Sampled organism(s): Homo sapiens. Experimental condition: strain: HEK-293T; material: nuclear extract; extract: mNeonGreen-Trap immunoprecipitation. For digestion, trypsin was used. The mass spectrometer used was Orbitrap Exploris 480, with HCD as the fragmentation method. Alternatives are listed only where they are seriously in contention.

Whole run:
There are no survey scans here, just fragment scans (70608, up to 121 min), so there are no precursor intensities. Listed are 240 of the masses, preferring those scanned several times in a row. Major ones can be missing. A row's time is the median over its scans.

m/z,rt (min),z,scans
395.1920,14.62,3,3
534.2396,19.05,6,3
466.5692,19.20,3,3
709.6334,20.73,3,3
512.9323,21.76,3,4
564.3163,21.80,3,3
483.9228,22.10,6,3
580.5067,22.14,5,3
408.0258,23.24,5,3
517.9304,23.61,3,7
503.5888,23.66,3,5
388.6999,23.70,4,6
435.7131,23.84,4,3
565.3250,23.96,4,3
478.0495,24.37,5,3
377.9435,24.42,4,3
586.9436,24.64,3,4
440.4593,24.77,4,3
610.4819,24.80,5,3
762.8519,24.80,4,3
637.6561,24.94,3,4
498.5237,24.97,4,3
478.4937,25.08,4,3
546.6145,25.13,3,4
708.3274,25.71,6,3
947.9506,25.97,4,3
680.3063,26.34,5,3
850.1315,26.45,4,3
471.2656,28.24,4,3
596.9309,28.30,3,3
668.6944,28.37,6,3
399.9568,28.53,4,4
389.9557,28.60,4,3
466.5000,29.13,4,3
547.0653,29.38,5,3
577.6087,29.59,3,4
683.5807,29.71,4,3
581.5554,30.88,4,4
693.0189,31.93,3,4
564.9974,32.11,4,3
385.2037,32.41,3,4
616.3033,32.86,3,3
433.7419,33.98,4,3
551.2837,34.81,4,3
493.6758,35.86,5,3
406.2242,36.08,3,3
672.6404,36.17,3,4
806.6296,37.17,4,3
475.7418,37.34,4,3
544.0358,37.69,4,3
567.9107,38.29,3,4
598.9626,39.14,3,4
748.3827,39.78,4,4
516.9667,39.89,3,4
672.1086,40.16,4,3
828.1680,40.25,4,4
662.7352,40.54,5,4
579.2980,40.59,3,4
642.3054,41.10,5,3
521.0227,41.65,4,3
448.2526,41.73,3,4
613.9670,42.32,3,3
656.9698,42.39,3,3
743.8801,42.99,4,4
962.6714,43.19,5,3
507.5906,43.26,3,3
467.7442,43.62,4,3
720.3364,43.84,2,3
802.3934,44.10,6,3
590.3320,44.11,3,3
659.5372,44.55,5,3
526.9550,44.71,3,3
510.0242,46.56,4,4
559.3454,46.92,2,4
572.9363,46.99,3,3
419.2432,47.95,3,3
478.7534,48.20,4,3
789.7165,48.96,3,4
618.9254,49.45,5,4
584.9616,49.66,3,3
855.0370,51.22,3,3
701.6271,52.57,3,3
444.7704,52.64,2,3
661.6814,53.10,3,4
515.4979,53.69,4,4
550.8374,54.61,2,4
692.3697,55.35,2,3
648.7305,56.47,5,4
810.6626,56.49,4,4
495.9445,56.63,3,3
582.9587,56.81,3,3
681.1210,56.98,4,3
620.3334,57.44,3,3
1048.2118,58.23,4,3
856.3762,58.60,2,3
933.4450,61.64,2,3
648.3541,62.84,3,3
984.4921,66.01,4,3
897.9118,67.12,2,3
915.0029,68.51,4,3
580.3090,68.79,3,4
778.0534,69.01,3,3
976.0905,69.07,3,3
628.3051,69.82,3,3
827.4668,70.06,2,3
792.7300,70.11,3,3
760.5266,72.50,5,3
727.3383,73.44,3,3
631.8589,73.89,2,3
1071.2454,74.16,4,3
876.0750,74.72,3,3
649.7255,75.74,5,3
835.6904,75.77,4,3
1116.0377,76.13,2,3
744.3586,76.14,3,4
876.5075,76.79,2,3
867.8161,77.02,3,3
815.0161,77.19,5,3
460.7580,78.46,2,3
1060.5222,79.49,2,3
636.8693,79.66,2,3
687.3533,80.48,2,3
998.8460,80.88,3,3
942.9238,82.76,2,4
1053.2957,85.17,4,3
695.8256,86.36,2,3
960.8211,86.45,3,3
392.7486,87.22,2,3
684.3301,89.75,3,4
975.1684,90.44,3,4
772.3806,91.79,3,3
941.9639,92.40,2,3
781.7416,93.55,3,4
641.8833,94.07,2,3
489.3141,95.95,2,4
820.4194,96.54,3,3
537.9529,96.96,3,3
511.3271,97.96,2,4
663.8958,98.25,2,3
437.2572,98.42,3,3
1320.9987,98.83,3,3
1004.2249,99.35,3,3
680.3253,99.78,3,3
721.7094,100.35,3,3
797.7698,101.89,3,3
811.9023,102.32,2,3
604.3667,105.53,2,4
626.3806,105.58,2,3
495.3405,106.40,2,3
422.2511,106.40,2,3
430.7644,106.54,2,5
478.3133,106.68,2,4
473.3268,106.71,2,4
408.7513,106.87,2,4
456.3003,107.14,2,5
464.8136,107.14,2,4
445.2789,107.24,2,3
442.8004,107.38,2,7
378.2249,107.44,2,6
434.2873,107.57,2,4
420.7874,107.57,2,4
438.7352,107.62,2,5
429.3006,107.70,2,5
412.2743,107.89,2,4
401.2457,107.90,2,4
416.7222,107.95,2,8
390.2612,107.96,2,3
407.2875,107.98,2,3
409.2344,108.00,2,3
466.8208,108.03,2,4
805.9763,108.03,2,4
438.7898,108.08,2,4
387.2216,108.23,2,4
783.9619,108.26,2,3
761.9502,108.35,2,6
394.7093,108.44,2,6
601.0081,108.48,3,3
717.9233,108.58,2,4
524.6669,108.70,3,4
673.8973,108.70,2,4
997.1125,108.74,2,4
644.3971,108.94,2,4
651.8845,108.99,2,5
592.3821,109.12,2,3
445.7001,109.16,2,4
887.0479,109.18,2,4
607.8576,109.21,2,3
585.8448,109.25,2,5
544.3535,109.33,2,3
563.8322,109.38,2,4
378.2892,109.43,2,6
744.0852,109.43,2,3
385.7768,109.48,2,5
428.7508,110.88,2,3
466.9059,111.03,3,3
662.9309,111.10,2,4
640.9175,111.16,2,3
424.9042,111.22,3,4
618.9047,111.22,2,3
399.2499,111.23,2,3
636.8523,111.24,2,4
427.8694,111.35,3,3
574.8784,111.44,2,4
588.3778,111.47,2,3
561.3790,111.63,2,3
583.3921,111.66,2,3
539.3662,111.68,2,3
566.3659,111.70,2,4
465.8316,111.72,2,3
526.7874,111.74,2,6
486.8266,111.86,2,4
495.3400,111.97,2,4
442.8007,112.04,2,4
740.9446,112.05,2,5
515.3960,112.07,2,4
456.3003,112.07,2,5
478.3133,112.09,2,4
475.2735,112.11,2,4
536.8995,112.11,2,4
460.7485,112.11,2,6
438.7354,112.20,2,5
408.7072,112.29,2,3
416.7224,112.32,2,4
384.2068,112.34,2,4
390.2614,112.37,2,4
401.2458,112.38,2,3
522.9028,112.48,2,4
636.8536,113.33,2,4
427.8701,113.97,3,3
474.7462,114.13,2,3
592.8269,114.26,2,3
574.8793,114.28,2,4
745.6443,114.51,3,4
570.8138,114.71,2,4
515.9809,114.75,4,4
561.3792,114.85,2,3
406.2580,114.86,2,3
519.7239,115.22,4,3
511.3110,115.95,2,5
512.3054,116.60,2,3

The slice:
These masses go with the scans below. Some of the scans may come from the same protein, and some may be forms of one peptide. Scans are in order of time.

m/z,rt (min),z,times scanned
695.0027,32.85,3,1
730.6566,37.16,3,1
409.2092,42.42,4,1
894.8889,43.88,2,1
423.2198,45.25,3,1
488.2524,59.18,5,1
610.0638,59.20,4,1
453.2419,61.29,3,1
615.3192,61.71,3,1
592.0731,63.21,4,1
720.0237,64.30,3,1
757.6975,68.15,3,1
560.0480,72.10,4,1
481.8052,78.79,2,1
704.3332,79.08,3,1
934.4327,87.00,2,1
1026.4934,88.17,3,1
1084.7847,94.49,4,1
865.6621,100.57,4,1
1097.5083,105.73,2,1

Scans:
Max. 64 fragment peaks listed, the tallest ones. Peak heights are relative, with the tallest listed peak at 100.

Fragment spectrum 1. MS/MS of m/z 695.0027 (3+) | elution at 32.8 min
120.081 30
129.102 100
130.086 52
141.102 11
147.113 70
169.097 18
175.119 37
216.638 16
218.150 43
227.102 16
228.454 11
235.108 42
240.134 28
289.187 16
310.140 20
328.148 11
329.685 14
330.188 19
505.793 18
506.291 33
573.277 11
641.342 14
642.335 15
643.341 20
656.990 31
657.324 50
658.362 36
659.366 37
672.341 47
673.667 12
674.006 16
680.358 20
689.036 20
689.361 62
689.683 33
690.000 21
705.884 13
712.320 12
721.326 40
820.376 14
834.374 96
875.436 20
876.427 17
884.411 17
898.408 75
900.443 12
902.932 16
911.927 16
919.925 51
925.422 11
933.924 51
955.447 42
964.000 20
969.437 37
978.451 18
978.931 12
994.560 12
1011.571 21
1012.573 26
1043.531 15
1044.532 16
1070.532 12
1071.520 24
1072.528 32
Best match: TERGNVFAVEAENREM(ox)SK
Est. probability: 90%
Fragment ions: 120.08: immonium F, 129.10: y1-H2O, 130.09: y1-NH3, 147.11: y1, 657.32: b6, 673.67: prec-CH4SO+++, 674.01: prec-CH4SO+++ iso1, 820.38: y14++, 875.44: b8, 925.42: b16++

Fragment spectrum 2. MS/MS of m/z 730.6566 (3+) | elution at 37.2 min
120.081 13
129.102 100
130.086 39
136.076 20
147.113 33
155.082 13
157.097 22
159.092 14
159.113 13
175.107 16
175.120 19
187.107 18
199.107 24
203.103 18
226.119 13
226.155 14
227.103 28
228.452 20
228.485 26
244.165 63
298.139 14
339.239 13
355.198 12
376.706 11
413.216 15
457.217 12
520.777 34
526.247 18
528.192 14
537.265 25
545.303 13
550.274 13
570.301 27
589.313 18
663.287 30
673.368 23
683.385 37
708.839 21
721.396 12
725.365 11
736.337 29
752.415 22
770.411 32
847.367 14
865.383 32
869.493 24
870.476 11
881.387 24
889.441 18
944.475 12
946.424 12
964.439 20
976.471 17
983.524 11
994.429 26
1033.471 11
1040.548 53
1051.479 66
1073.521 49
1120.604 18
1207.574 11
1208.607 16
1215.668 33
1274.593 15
Best match: TTPEADDWSNPSSEPRDASK
Est. probability: 90%
Fragment ions: 129.10: y1-H2O, 130.09: y1-NH3, 147.11: y1, 159.09: immonium W, 175.11: a2, 203.10: b2, 298.14: internal PEA, 528.19: internal PEADD, 537.27: y10++, 673.37: y6, 881.39: y16++, 889.44: y8, 976.47: y9, 994.43: y18++, 1073.52: y10, 1274.59: y12

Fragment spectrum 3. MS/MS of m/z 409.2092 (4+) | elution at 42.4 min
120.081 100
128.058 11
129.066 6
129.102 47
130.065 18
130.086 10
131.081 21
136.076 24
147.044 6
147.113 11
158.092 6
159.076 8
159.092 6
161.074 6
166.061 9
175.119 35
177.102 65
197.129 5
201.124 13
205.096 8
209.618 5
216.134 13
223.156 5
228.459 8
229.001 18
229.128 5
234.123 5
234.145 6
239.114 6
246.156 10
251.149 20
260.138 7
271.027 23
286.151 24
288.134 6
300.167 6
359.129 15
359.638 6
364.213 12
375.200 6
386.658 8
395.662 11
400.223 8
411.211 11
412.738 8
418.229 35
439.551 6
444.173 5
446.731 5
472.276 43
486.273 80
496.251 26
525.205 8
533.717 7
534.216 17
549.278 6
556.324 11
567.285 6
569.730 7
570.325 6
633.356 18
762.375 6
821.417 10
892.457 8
Best match: GFLHTWAGMSKPSSK
Est. probability: 99%
Fragment ions: 120.08: immonium F, 129.10: y1-H2O, 130.09: y1-NH3, 147.11: y1, 159.09: immonium W, 177.10: a2, 205.10: b2, 209.62: y4++, 216.13: y2-H2O, 234.15: y2, 300.17: b3-H2O, 400.22: y4-H2O, 411.21: y8++, 418.23: y4, 439.55: y12+++, 446.73: y9++, 633.36: y6, 821.42: y8, 892.46: y9

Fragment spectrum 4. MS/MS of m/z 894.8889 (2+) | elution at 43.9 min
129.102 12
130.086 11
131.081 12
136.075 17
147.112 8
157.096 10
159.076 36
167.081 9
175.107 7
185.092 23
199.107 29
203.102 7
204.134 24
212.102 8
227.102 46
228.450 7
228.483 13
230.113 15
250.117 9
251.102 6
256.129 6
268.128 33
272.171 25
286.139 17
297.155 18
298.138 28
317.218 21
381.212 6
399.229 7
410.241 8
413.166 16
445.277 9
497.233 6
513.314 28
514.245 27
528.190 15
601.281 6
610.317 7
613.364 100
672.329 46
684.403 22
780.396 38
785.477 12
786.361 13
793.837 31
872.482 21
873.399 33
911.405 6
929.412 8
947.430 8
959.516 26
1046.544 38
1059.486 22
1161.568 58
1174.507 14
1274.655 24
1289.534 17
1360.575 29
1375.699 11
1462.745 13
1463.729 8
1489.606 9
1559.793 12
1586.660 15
Relative to scan 2, this peptide measures about 401.18 Da lighter. Shared peaks include scan 2's b2. Moved by the same mass, divided by the ion's charge: scan 2's y10 to 672.33 (y6 here), y12 to 873.40 (y8 here), y18++ to 793.84 (y14++ here).
Best match: TTPEADDWSNPSSEPR
Est. probability: 99%
Fragment ions: 175.11: a2, 185.09: b2-H2O, 203.10: b2, 272.17: y2, 298.14: internal PEA, 413.17: internal PEAD, 528.19: internal PEADD, 672.33: y6, 786.36: y7, 793.84: y14++, 873.40: y8, 1059.49: y9, 1174.51: y10, 1289.53: y11, 1360.58: y12, 1489.61: y13, 1586.66: y14
Likely also present: SAAPSTLDSSSTAPAQLGK (2+, m/z 894.95): 147.11: y1, 159.08: b2, 204.13: y2, 230.11: b3, 317.22: y3, 445.28: y4, 613.36: y6, 684.40: y7, 872.48: y9, 959.52: y10, 1046.54: y11, 1161.57: y12, 1274.66: y13, 1375.70: y14, 1559.79: y16

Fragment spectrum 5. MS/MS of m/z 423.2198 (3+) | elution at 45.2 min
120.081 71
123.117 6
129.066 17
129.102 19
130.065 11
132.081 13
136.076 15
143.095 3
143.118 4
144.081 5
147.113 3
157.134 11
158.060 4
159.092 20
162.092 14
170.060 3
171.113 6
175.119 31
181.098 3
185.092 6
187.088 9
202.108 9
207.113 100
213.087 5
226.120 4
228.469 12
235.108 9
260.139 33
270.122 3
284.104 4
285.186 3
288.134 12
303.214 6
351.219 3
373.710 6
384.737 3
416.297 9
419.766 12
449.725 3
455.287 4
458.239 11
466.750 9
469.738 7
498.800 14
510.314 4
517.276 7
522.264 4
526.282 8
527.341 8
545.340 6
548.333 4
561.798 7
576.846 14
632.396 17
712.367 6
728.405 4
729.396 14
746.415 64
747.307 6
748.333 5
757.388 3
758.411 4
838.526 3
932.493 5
Best match: SFTWNSELKR
Est. probability: 99%
Fragment ions: 120.08: immonium F, 159.09: immonium W, 175.12: y1, 207.11: a2, 235.11: b2, 260.14: internal TW-CO, 270.12: internal TW-H2O, 288.13: internal TW, 303.21: y2, 373.71: y6++, 416.30: y3, 458.24: y7-NH3++, 466.75: y7++, 517.28: y8++, 545.34: y4, 728.41: y6-H2O, 729.40: y6-NH3, 746.42: y6, 932.49: y7

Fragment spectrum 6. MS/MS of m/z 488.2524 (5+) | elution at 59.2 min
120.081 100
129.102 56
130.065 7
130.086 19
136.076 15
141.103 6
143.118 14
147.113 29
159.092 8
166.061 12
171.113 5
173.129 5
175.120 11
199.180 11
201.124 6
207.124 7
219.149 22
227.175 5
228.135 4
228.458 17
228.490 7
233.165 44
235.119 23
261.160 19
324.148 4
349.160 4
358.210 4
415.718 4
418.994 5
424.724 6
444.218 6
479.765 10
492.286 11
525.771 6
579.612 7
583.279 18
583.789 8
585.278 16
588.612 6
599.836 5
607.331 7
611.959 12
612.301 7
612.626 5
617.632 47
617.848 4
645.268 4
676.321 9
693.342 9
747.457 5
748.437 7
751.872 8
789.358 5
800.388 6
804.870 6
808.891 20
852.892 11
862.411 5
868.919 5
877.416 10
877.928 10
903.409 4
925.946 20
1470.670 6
Best match: IFVGGIPHNCGETELREYFKK
Est. probability: 90%
Fragment ions: 120.08: immonium F, 129.10: y1-H2O, 130.09: y1-NH3, 136.08: immonium Y, 143.12: internal GI-CO, 147.11: y1, 171.11: internal GI, 207.12: internal PH-CO, 228.14: internal GGI, 233.17: a2, 235.12: internal PH, 261.16: b2, 349.16: internal PHN, 492.29: y7++, 585.28: y14+++, 607.33: y9++, 617.63: y15+++, 693.34: y18+++, 751.87: y12++, 808.89: y13++, 877.42: y14++, 925.95: y15++

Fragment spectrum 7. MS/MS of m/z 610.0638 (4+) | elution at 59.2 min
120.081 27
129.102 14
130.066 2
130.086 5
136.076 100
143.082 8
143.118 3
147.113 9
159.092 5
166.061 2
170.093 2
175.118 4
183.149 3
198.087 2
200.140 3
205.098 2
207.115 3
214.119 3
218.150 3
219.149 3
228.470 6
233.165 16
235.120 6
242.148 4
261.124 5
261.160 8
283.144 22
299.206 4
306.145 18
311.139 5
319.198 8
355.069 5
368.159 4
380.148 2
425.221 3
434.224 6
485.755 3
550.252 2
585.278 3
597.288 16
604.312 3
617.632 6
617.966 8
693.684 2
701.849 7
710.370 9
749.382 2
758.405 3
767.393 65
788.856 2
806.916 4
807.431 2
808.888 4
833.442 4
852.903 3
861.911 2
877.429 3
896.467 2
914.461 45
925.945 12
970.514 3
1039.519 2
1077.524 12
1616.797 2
The same neutral mass as scan 6, in a different charge state and at about the same time. Recurring here: scan 6's b2, y1, y13++, y14++, y14+++, y15++ and y15+++.
Best match: IFVGGIPHNCGETELREYFKK
Est. probability: 90%
Fragment ions: 120.08: immonium F, 129.10: y1-H2O, 130.09: y1-NH3, 136.08: immonium Y, 147.11: y1, 214.12: internal VGG, 233.17: a2, 261.16: b2, 585.28: y14+++, 617.63: y15+++, 617.97: y15+++ iso1, 808.89: y13++, 877.43: y14++, 925.95: y15++, 1039.52: y18++, 1077.52: b11-H2O, 1616.80: y13
Likely also present: AAYFGIYDTAK (2+, m/z 610.30): 143.08: b2, 218.15: y2, 306.15: b3, 319.20: y3, 434.22: y4, 597.29: y5, 710.37: y6, 767.39: y7, 914.46: y8

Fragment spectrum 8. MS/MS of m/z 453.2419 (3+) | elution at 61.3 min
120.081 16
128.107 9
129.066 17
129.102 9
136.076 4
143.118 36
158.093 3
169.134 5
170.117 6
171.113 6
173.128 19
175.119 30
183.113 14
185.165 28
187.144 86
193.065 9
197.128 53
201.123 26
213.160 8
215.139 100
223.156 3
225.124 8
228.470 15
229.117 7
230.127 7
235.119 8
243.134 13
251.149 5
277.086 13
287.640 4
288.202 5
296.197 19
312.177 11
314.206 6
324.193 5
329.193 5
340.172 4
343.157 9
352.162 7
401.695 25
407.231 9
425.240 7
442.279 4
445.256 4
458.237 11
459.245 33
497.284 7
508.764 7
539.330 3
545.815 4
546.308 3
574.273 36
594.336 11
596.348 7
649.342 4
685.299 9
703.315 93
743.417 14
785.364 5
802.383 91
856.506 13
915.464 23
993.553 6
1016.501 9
Best match: EIVTLVEDFHR
Est. probability: 99%
Fragment ions: 120.08: immonium F, 158.09: y1-NH3, 173.13: internal VT-CO, 175.12: y1, 183.11: internal VT-H2O, 185.17: internal IV-CO, 201.12: internal VT, 213.16: internal IV, 215.14: a2, 225.12: b2-H2O, 229.12: internal VE, 230.13: y3++, 243.13: b2, 287.64: y4++, 312.18: y2, 314.21: a3, 324.19: b3-H2O, 343.16: y5-H2O++, 352.16: y5++, 401.70: y6++, 425.24: b4-H2O, 458.24: y7++, 459.25: y3, 508.76: y8++, 574.27: y4, 685.30: y5-H2O, 703.32: y5, 785.36: y6-NH3, 802.38: y6, 915.46: y7
Likely also present: GLPPHLFGPLGPR (3+, m/z 453.26): 171.11: b2, 329.19: y3, 442.28: y4, 539.33: y5, 596.35: y6, 743.42: y7, 856.51: y8

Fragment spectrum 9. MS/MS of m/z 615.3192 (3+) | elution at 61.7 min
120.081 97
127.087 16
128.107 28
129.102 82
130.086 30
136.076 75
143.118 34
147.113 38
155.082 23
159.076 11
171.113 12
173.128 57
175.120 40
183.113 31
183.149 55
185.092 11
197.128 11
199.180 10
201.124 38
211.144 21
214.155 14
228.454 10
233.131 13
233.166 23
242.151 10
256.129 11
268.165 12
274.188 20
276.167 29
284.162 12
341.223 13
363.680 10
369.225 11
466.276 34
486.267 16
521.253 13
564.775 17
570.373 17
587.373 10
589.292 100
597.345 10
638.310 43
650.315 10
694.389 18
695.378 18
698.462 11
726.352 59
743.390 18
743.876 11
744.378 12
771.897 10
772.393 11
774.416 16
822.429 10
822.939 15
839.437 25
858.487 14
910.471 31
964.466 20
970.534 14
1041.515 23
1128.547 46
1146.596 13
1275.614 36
Best match: VTTGPIFSMALHPSETR
Est. probability: 99%
Fragment ions: 120.08: immonium F, 127.09: internal GP-CO, 155.08: internal GP, 159.08: internal TG, 173.13: a2, 175.12: y1, 183.11: b2-H2O, 183.15: internal PI-CO, 185.09: internal PS, 201.12: b2, 211.14: internal PI, 256.13: internal TGP, 268.17: internal GPI, 276.17: y2, 284.16: b3-H2O, 363.68: y6++, 521.25: y9++, 564.78: y10++, 589.29: y5, 638.31: y11++, 726.35: y6, 743.39: y13++, 771.90: y14++, 772.39: y14++ iso1, 839.44: y7, 910.47: y8, 1041.52: y9, 1128.55: y10, 1275.61: y11
Likely also present: QHEAQHGVTSLQLGYIDLPPPR (4+, m/z 614.82): 369.23: y3, 466.28: y4, 694.39: y6, 970.53: y8

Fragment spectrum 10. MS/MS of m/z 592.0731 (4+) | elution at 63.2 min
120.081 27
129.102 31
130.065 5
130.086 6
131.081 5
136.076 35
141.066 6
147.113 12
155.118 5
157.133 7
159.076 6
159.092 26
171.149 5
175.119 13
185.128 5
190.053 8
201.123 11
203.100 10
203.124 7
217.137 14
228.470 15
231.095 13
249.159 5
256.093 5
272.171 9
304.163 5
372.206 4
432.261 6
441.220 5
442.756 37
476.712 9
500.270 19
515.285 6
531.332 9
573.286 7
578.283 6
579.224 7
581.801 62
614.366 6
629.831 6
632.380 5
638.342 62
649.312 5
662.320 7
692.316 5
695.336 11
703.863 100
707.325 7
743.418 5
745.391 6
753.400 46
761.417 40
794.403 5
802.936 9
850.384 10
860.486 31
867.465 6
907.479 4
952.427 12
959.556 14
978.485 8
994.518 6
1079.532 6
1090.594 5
Best match: KFGVVTEVVMIYDAEKQRPR
Est. probability: 99%
Fragment ions: 120.08: immonium F, 136.08: immonium Y, 175.12: y1, 201.12: internal VT, 272.17: y2, 304.16: internal FGV, 372.21: b7-H2O++, 432.26: b4, 442.76: y7++, 500.27: y8++, 531.33: b5, 573.29: y9-NH3++, 581.80: y9++, 614.37: b6-H2O, 629.83: y10-NH3++, 632.38: b6, 638.34: y10++, 703.86: y11++, 743.42: b7-H2O, 753.40: y12++, 761.42: b7, 802.94: y13++, 860.49: b8, 867.47: y14++, 959.56: b9, 1090.59: b10

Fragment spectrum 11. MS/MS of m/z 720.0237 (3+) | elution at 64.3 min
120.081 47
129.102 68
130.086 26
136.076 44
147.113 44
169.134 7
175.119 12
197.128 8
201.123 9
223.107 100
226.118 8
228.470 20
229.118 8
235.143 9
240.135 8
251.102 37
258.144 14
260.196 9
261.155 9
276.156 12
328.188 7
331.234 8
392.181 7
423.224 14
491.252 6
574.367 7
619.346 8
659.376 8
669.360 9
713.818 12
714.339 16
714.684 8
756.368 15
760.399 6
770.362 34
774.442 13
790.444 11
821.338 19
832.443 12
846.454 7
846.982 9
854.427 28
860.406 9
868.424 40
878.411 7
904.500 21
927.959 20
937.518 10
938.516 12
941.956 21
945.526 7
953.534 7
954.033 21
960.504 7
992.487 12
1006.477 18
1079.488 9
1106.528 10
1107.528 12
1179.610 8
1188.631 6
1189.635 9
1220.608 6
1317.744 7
Best match: RGESEFDSFRQSLPVFEK
Est. probability: 90%
Fragment ions: 120.08: immonium F, 129.10: y1-H2O, 130.09: y1-NH3, 147.11: y1, 258.14: y2-H2O, 276.16: y2, 423.22: y3, 619.35: y5, 669.36: y11++, 713.82: b12++, 770.36: b13++, 821.34: b7, 868.42: b15++, 941.96: b16++, 1006.48: b17++

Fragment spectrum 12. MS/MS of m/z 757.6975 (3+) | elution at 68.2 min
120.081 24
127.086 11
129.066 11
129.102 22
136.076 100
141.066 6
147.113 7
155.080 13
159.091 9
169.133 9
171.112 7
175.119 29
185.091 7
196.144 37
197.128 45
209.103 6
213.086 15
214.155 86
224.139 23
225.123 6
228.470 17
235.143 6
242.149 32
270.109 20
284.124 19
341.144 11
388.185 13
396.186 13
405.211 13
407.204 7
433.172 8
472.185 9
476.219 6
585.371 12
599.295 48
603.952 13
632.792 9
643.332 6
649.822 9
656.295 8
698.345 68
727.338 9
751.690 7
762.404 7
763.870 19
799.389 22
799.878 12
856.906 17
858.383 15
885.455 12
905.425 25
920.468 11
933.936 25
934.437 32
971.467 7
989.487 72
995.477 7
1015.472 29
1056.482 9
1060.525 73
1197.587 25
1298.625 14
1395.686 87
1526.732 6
Best match: QLYGPDAMPT(-h2o)H(ox)ACCLSPSLIR
Est. probability: 30%
Next best: QLYGPDAMPT(-h2o)HACCLSP(ox)SLIR (prob. 10%)
Fragment ions for the leading candidate: 127.09: internal GP-CO, 136.08: immonium Y, 155.08: internal GP, 175.12: y1, 185.09: internal SP, 213.09: internal PD, 214.16: a2, 224.14: b2-H2O, 225.12: b2-NH3, 242.15: b2, 270.11: internal GPD, 284.12: internal PDA, 341.14: internal GPDA, 388.19: b3-NH3, 405.21: b3, 433.17: internal YGPD, 585.37: y5, 599.30: y11-H2O++, 649.82: y12++, 656.30: b6-H2O, 698.35: y13++, 727.34: b7-H2O, 751.69: prec-H2O+++, 763.87: y14++, 799.39: y15++, 856.91: y16++, 858.38: b8-H2O, 905.43: y17++, 933.94: y18++, 934.44: y18++ iso1, 1015.47: y19++, 1056.48: b10, 1197.59: y11-H2O, 1298.63: y12, 1395.69: y13, 1526.73: y14

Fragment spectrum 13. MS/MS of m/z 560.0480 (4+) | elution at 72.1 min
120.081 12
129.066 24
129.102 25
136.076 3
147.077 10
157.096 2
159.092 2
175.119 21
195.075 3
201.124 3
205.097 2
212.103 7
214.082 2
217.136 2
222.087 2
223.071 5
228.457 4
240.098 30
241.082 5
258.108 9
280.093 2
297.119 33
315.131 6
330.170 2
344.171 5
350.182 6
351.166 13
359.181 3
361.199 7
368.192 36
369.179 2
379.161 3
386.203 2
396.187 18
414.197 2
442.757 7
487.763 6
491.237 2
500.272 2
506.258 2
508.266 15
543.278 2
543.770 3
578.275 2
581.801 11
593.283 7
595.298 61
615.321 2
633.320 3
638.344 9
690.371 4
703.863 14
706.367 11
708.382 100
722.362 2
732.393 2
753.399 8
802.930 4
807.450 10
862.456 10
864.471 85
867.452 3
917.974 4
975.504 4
Relative to scan 10, this peptide measures about 128.10 Da lighter. Shared peaks include scan 10's y7++, y8++, y9++, y10++, y11++, y12++, y13++ and y14++. Shifted by that mass: that scan's b7 to 633.32 (b6 here), b8 to 732.39 (b7 here).
Best match: FGVVTEVVMIYDAEKQRPR
Est. probability: 99%
Fragment ions: 120.08: immonium F, 136.08: immonium Y, 175.12: y1, 205.10: b2, 442.76: y7++, 500.27: y8++, 581.80: y9++, 633.32: b6, 638.34: y10++, 703.86: y11++, 732.39: b7, 753.40: y12++, 802.93: y13++, 867.45: y14++, 917.97: y15++

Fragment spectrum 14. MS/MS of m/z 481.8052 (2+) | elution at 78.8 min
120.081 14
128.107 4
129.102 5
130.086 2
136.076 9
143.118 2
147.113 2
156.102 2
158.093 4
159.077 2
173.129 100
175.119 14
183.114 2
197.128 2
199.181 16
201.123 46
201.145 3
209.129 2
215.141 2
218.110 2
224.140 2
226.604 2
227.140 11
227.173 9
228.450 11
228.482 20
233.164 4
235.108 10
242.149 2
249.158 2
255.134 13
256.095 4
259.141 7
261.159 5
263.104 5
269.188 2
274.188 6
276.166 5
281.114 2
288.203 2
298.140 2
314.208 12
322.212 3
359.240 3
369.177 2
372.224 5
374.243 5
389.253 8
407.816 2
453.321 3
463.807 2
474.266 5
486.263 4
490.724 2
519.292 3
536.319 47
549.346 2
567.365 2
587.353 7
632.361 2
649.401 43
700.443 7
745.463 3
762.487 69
Best match: SILLFLTR
Est. probability: 99%
Fragment ions: 120.08: immonium F, 158.09: y1-NH3, 173.13: a2, 175.12: y1, 183.11: b2-H2O, 197.13: internal LT-H2O, 199.18: internal IL-CO, 201.12: b2, 215.14: internal LT, 227.17: internal IL, 233.16: internal LF-CO, 259.14: y2-NH3, 261.16: internal LF, 276.17: y2, 314.21: b3, 372.22: y3-NH3, 374.24: internal LLF, 389.25: y3, 519.29: y4-NH3, 536.32: y4, 649.40: y5, 745.46: y6-NH3, 762.49: y6

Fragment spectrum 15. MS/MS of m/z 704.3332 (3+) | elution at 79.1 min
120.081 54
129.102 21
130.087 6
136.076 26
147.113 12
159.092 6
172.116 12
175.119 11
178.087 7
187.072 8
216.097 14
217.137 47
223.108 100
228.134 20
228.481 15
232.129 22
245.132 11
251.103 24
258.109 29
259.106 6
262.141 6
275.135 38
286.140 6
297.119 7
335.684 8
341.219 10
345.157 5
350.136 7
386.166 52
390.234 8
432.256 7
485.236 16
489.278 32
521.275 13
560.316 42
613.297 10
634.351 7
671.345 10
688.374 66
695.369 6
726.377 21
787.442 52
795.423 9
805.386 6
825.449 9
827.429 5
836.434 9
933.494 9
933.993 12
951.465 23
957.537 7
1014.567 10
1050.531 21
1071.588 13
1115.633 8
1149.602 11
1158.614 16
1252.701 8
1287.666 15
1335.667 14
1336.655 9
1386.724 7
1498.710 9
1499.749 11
Best match: SYFSQYGEVVDCVIMKDK
Est. probability: 99%
Fragment ions: 120.08: immonium F, 129.10: y1-H2O, 130.09: y1-NH3, 136.08: immonium Y, 147.11: y1, 223.11: a2, 251.10: b2, 262.14: y2, 286.14: internal GEV, 350.14: internal YGE, 390.23: y3, 521.28: y4, 634.35: y5, 805.39: y14-NH3++, 836.43: y7, 951.47: y8, 1050.53: y9, 1149.60: y10, 1335.67: y12

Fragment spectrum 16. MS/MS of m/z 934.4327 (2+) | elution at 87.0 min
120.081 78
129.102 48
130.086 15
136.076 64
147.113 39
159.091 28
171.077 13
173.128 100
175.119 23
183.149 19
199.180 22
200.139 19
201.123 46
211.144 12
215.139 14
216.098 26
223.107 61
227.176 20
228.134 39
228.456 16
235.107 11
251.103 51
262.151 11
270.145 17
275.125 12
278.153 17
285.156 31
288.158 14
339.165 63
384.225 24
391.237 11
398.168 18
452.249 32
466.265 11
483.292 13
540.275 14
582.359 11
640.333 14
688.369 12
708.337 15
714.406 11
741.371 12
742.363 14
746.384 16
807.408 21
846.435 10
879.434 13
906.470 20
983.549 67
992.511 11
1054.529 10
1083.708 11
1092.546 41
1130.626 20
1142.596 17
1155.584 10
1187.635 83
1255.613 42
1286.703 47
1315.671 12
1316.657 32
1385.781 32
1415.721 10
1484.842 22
Relative to scan 15, the neutral mass is about 243.13 Da lighter. The peaks in common include that scan's b2 and y1. Shifted by that mass: that scan's y4 to 278.15 (y2 here), y8 to 708.34 (y6 here), y9 to 807.41 (y7 here), y10 to 906.47 (y8 here), y12 to 1092.55 (y10 here).
Best match: SYFSQYGEVVDCVIMK
Est. probability: 99%
Fragment ions: 120.08: immonium F, 129.10: y1-H2O, 130.09: y1-NH3, 136.08: immonium Y, 147.11: y1, 223.11: a2, 251.10: b2, 278.15: y2, 391.24: y3, 398.17: b3, 708.34: y6, 807.41: y7, 906.47: y8, 1092.55: y10, 1255.61: y11
Likely also present: NIGVVVVGFPATPIIESR (2+, m/z 934.54): 175.12: y1, 228.13: b2, 262.15: y2, 285.16: b3, 384.23: b4, 483.29: b5, 582.36: b6, 983.55: y9, 1130.63: y10, 1187.64: y11, 1286.70: y12, 1385.78: y13, 1484.84: y14

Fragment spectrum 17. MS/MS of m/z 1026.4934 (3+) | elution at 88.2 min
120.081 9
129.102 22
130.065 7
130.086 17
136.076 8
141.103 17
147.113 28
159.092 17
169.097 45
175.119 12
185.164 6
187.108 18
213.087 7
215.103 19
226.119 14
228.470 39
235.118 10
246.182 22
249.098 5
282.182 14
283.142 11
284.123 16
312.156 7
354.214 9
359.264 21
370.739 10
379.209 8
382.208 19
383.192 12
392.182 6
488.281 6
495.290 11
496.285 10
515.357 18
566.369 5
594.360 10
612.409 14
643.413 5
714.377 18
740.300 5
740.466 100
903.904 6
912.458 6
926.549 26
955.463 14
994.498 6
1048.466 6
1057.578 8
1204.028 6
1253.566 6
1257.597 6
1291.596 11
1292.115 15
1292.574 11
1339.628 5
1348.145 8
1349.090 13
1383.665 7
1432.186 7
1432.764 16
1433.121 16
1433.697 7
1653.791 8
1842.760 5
Best match: unknown

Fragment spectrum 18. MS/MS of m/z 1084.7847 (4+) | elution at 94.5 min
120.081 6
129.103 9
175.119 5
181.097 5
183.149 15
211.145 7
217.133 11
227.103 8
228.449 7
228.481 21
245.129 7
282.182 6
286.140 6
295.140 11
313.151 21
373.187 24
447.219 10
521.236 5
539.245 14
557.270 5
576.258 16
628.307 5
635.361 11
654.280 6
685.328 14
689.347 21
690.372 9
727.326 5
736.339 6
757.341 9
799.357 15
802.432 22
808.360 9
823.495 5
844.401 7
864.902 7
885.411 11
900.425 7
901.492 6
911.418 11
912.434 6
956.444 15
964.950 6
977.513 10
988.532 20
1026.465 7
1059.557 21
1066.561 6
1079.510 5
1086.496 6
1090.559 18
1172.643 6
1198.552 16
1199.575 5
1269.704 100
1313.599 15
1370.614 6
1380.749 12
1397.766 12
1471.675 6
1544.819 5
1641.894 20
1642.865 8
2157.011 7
Best match: KQNEQEQAELDGTSGLAELDPEPTNPFQPIASVIIENEGK
Est. probability: 99%
Fragment ions: 120.08: immonium F, 129.10: y1-H2O, 183.15: internal PI-CO, 211.15: internal PI, 217.13: internal PF-CO, 227.10: internal PE, 245.13: internal PF, 282.18: internal PIA, 286.14: internal LDG, 295.14: internal PTN-H2O, 313.15: internal PTN, 373.19: internal PFQ, 447.22: y4, 539.25: internal PEPTN, 557.27: internal PTNPF, 576.26: y5, 628.31: b5, 635.36: y12++, 685.33: internal PTNPFQ, 689.35: y6, 690.37: y13-H2O++, 727.33: b13-H2O++, 736.34: b13++, 757.34: b6, 799.36: b15-H2O++, 802.43: y7, 808.36: b15++, 864.90: b16++, 885.41: b7, 900.43: b17++, 901.49: y8, 956.44: b8, 964.95: b18++, 977.51: y18++, 988.53: y9, 1059.56: y10, 1090.56: y20++, 1172.64: y11, 1198.55: b10, 1269.70: y12, 1313.60: b11, 1370.61: b12, 1380.75: y13-NH3, 1397.77: y13, 1471.68: b13, 1544.82: y14, 1641.89: y15, 2157.01: b20

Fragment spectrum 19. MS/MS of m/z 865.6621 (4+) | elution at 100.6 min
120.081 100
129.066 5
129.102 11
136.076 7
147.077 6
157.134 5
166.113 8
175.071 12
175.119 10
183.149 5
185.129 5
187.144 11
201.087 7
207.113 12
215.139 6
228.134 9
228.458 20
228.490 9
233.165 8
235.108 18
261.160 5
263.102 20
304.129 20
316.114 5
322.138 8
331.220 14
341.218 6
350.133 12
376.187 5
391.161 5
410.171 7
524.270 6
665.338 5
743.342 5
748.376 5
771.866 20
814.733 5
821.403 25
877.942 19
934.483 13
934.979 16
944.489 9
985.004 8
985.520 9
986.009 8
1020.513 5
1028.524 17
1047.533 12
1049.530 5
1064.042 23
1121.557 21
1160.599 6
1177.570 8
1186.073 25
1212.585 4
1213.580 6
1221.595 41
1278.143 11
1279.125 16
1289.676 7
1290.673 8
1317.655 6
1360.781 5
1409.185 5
Best match: SSFSSFDFLAEDASTLIVGHWDGNMSLVDRR
Est. probability: 99%
Fragment ions: 120.08: immonium F, 147.08: a2, 157.13: internal LA-CO, 166.11: y2++, 175.07: b2, 175.12: y1, 185.13: internal LA, 187.14: internal TL-CO, 201.09: internal AE, 207.11: internal SF-CO, 215.14: internal TL, 233.17: internal FL-CO, 235.11: internal SF, 261.16: internal FL, 263.10: internal FD, 304.13: b3-H2O, 316.11: internal AED, 322.14: b3, 331.22: y2, 350.13: internal SFD, 376.19: internal DFL, 391.16: b4-H2O, 410.17: internal FDF, 524.27: y9++, 771.87: y13++, 814.73: y22+++, 821.40: y14++, 877.94: y15++, 934.48: y16++, 934.98: y16++ iso1, 985.00: y17++, 1028.52: y18++, 1047.53: y9, 1064.04: y19++, 1121.56: y20++, 1177.57: y21-NH3++, 1186.07: y21++, 1212.59: y22-H2O++, 1221.60: y22++, 1278.14: y23++, 1409.19: y25++

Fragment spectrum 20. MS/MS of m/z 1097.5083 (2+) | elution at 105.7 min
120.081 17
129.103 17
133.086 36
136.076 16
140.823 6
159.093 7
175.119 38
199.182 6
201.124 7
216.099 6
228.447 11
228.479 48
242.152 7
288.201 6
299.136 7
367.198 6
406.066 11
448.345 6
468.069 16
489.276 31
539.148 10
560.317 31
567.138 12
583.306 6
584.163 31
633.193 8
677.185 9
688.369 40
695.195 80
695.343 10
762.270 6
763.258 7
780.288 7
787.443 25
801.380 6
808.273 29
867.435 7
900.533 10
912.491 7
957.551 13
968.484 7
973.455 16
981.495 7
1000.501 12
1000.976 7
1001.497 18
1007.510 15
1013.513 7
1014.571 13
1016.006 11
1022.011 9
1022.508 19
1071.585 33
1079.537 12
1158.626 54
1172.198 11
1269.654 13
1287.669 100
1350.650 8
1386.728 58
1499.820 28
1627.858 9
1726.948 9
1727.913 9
Best match: unknown

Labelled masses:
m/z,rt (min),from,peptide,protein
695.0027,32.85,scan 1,TERGNVFAVEAENREM(ox)SK,YTHDC2
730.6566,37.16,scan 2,TTPEADDWSNPSSEPRDASK,PDK3
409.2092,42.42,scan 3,GFLHTWAGMSKPSSK,WDR76
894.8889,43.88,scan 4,TTPEADDWSNPSSEPR,PDK3
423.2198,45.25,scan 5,SFTWNSELKR,ZNF174
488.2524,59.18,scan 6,IFVGGIPHNCGETELREYFKK,DAZAP1
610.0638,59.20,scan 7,IFVGGIPHNCGETELREYFKK,DAZAP1
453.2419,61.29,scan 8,EIVTLVEDFHR,ZNF174
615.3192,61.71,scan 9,VTTGPIFSMALHPSETR,WDR76
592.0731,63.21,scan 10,KFGVVTEVVMIYDAEKQRPR,DAZAP1
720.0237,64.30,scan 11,RGESEFDSFRQSLPVFEK,YTHDC2
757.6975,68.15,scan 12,QLYGPDAMPT(-h2o)H(ox)ACCLSPSLIR (only a guess),"TMEM39B, if the peptide is right"
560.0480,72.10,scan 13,FGVVTEVVMIYDAEKQRPR,DAZAP1
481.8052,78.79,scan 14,SILLFLTR,TMEM39B
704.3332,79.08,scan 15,SYFSQYGEVVDCVIMKDK,DAZAP1
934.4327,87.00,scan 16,SYFSQYGEVVDCVIMK,DAZAP1
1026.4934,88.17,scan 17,unlabelled,-
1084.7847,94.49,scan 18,KQNEQEQAELDGTSGLAELDPEPTNPFQPIASVIIENEGK,ARL13B
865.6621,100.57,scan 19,SSFSSFDFLAEDASTLIVGHWDGNMSLVDRR,WDR76
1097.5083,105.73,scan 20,unlabelled,-

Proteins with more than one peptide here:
- Scans 1 and 11: 2 peptides of 3'-5' RNA helicase YTHDC2 (YTHDC2, Q9H6S0). These scans cover residues 148-165 and 181-198 of its 1430 residues.
- Scans 2 and 4: 2 peptides of [Pyruvate dehydrogenase (acetyl-transferring)] kinase isozyme 3, mitochondrial (PDK3, Q15120). These scans cover residues 382-401 of its 406 residues.
- Scans 3, 9 and 19: 3 peptides of WD repeat-containing protein 76 (WDR76, Q9H967). These scans cover residues 268-282, 311-327 and 404-434 of its 626 residues.
- Scans 5 and 8: 2 peptides of Zinc finger protein 174 (ZNF174, Q15697). These scans cover residues 116-126 and 334-343 of its 407 residues.
- Scans 6, 7, 10, 13, 15 and 16: 5 peptides of DAZ-associated protein 1 (DAZAP1, Q96EP5). These scans cover residues 28-45 and 115-154 of its 407 residues.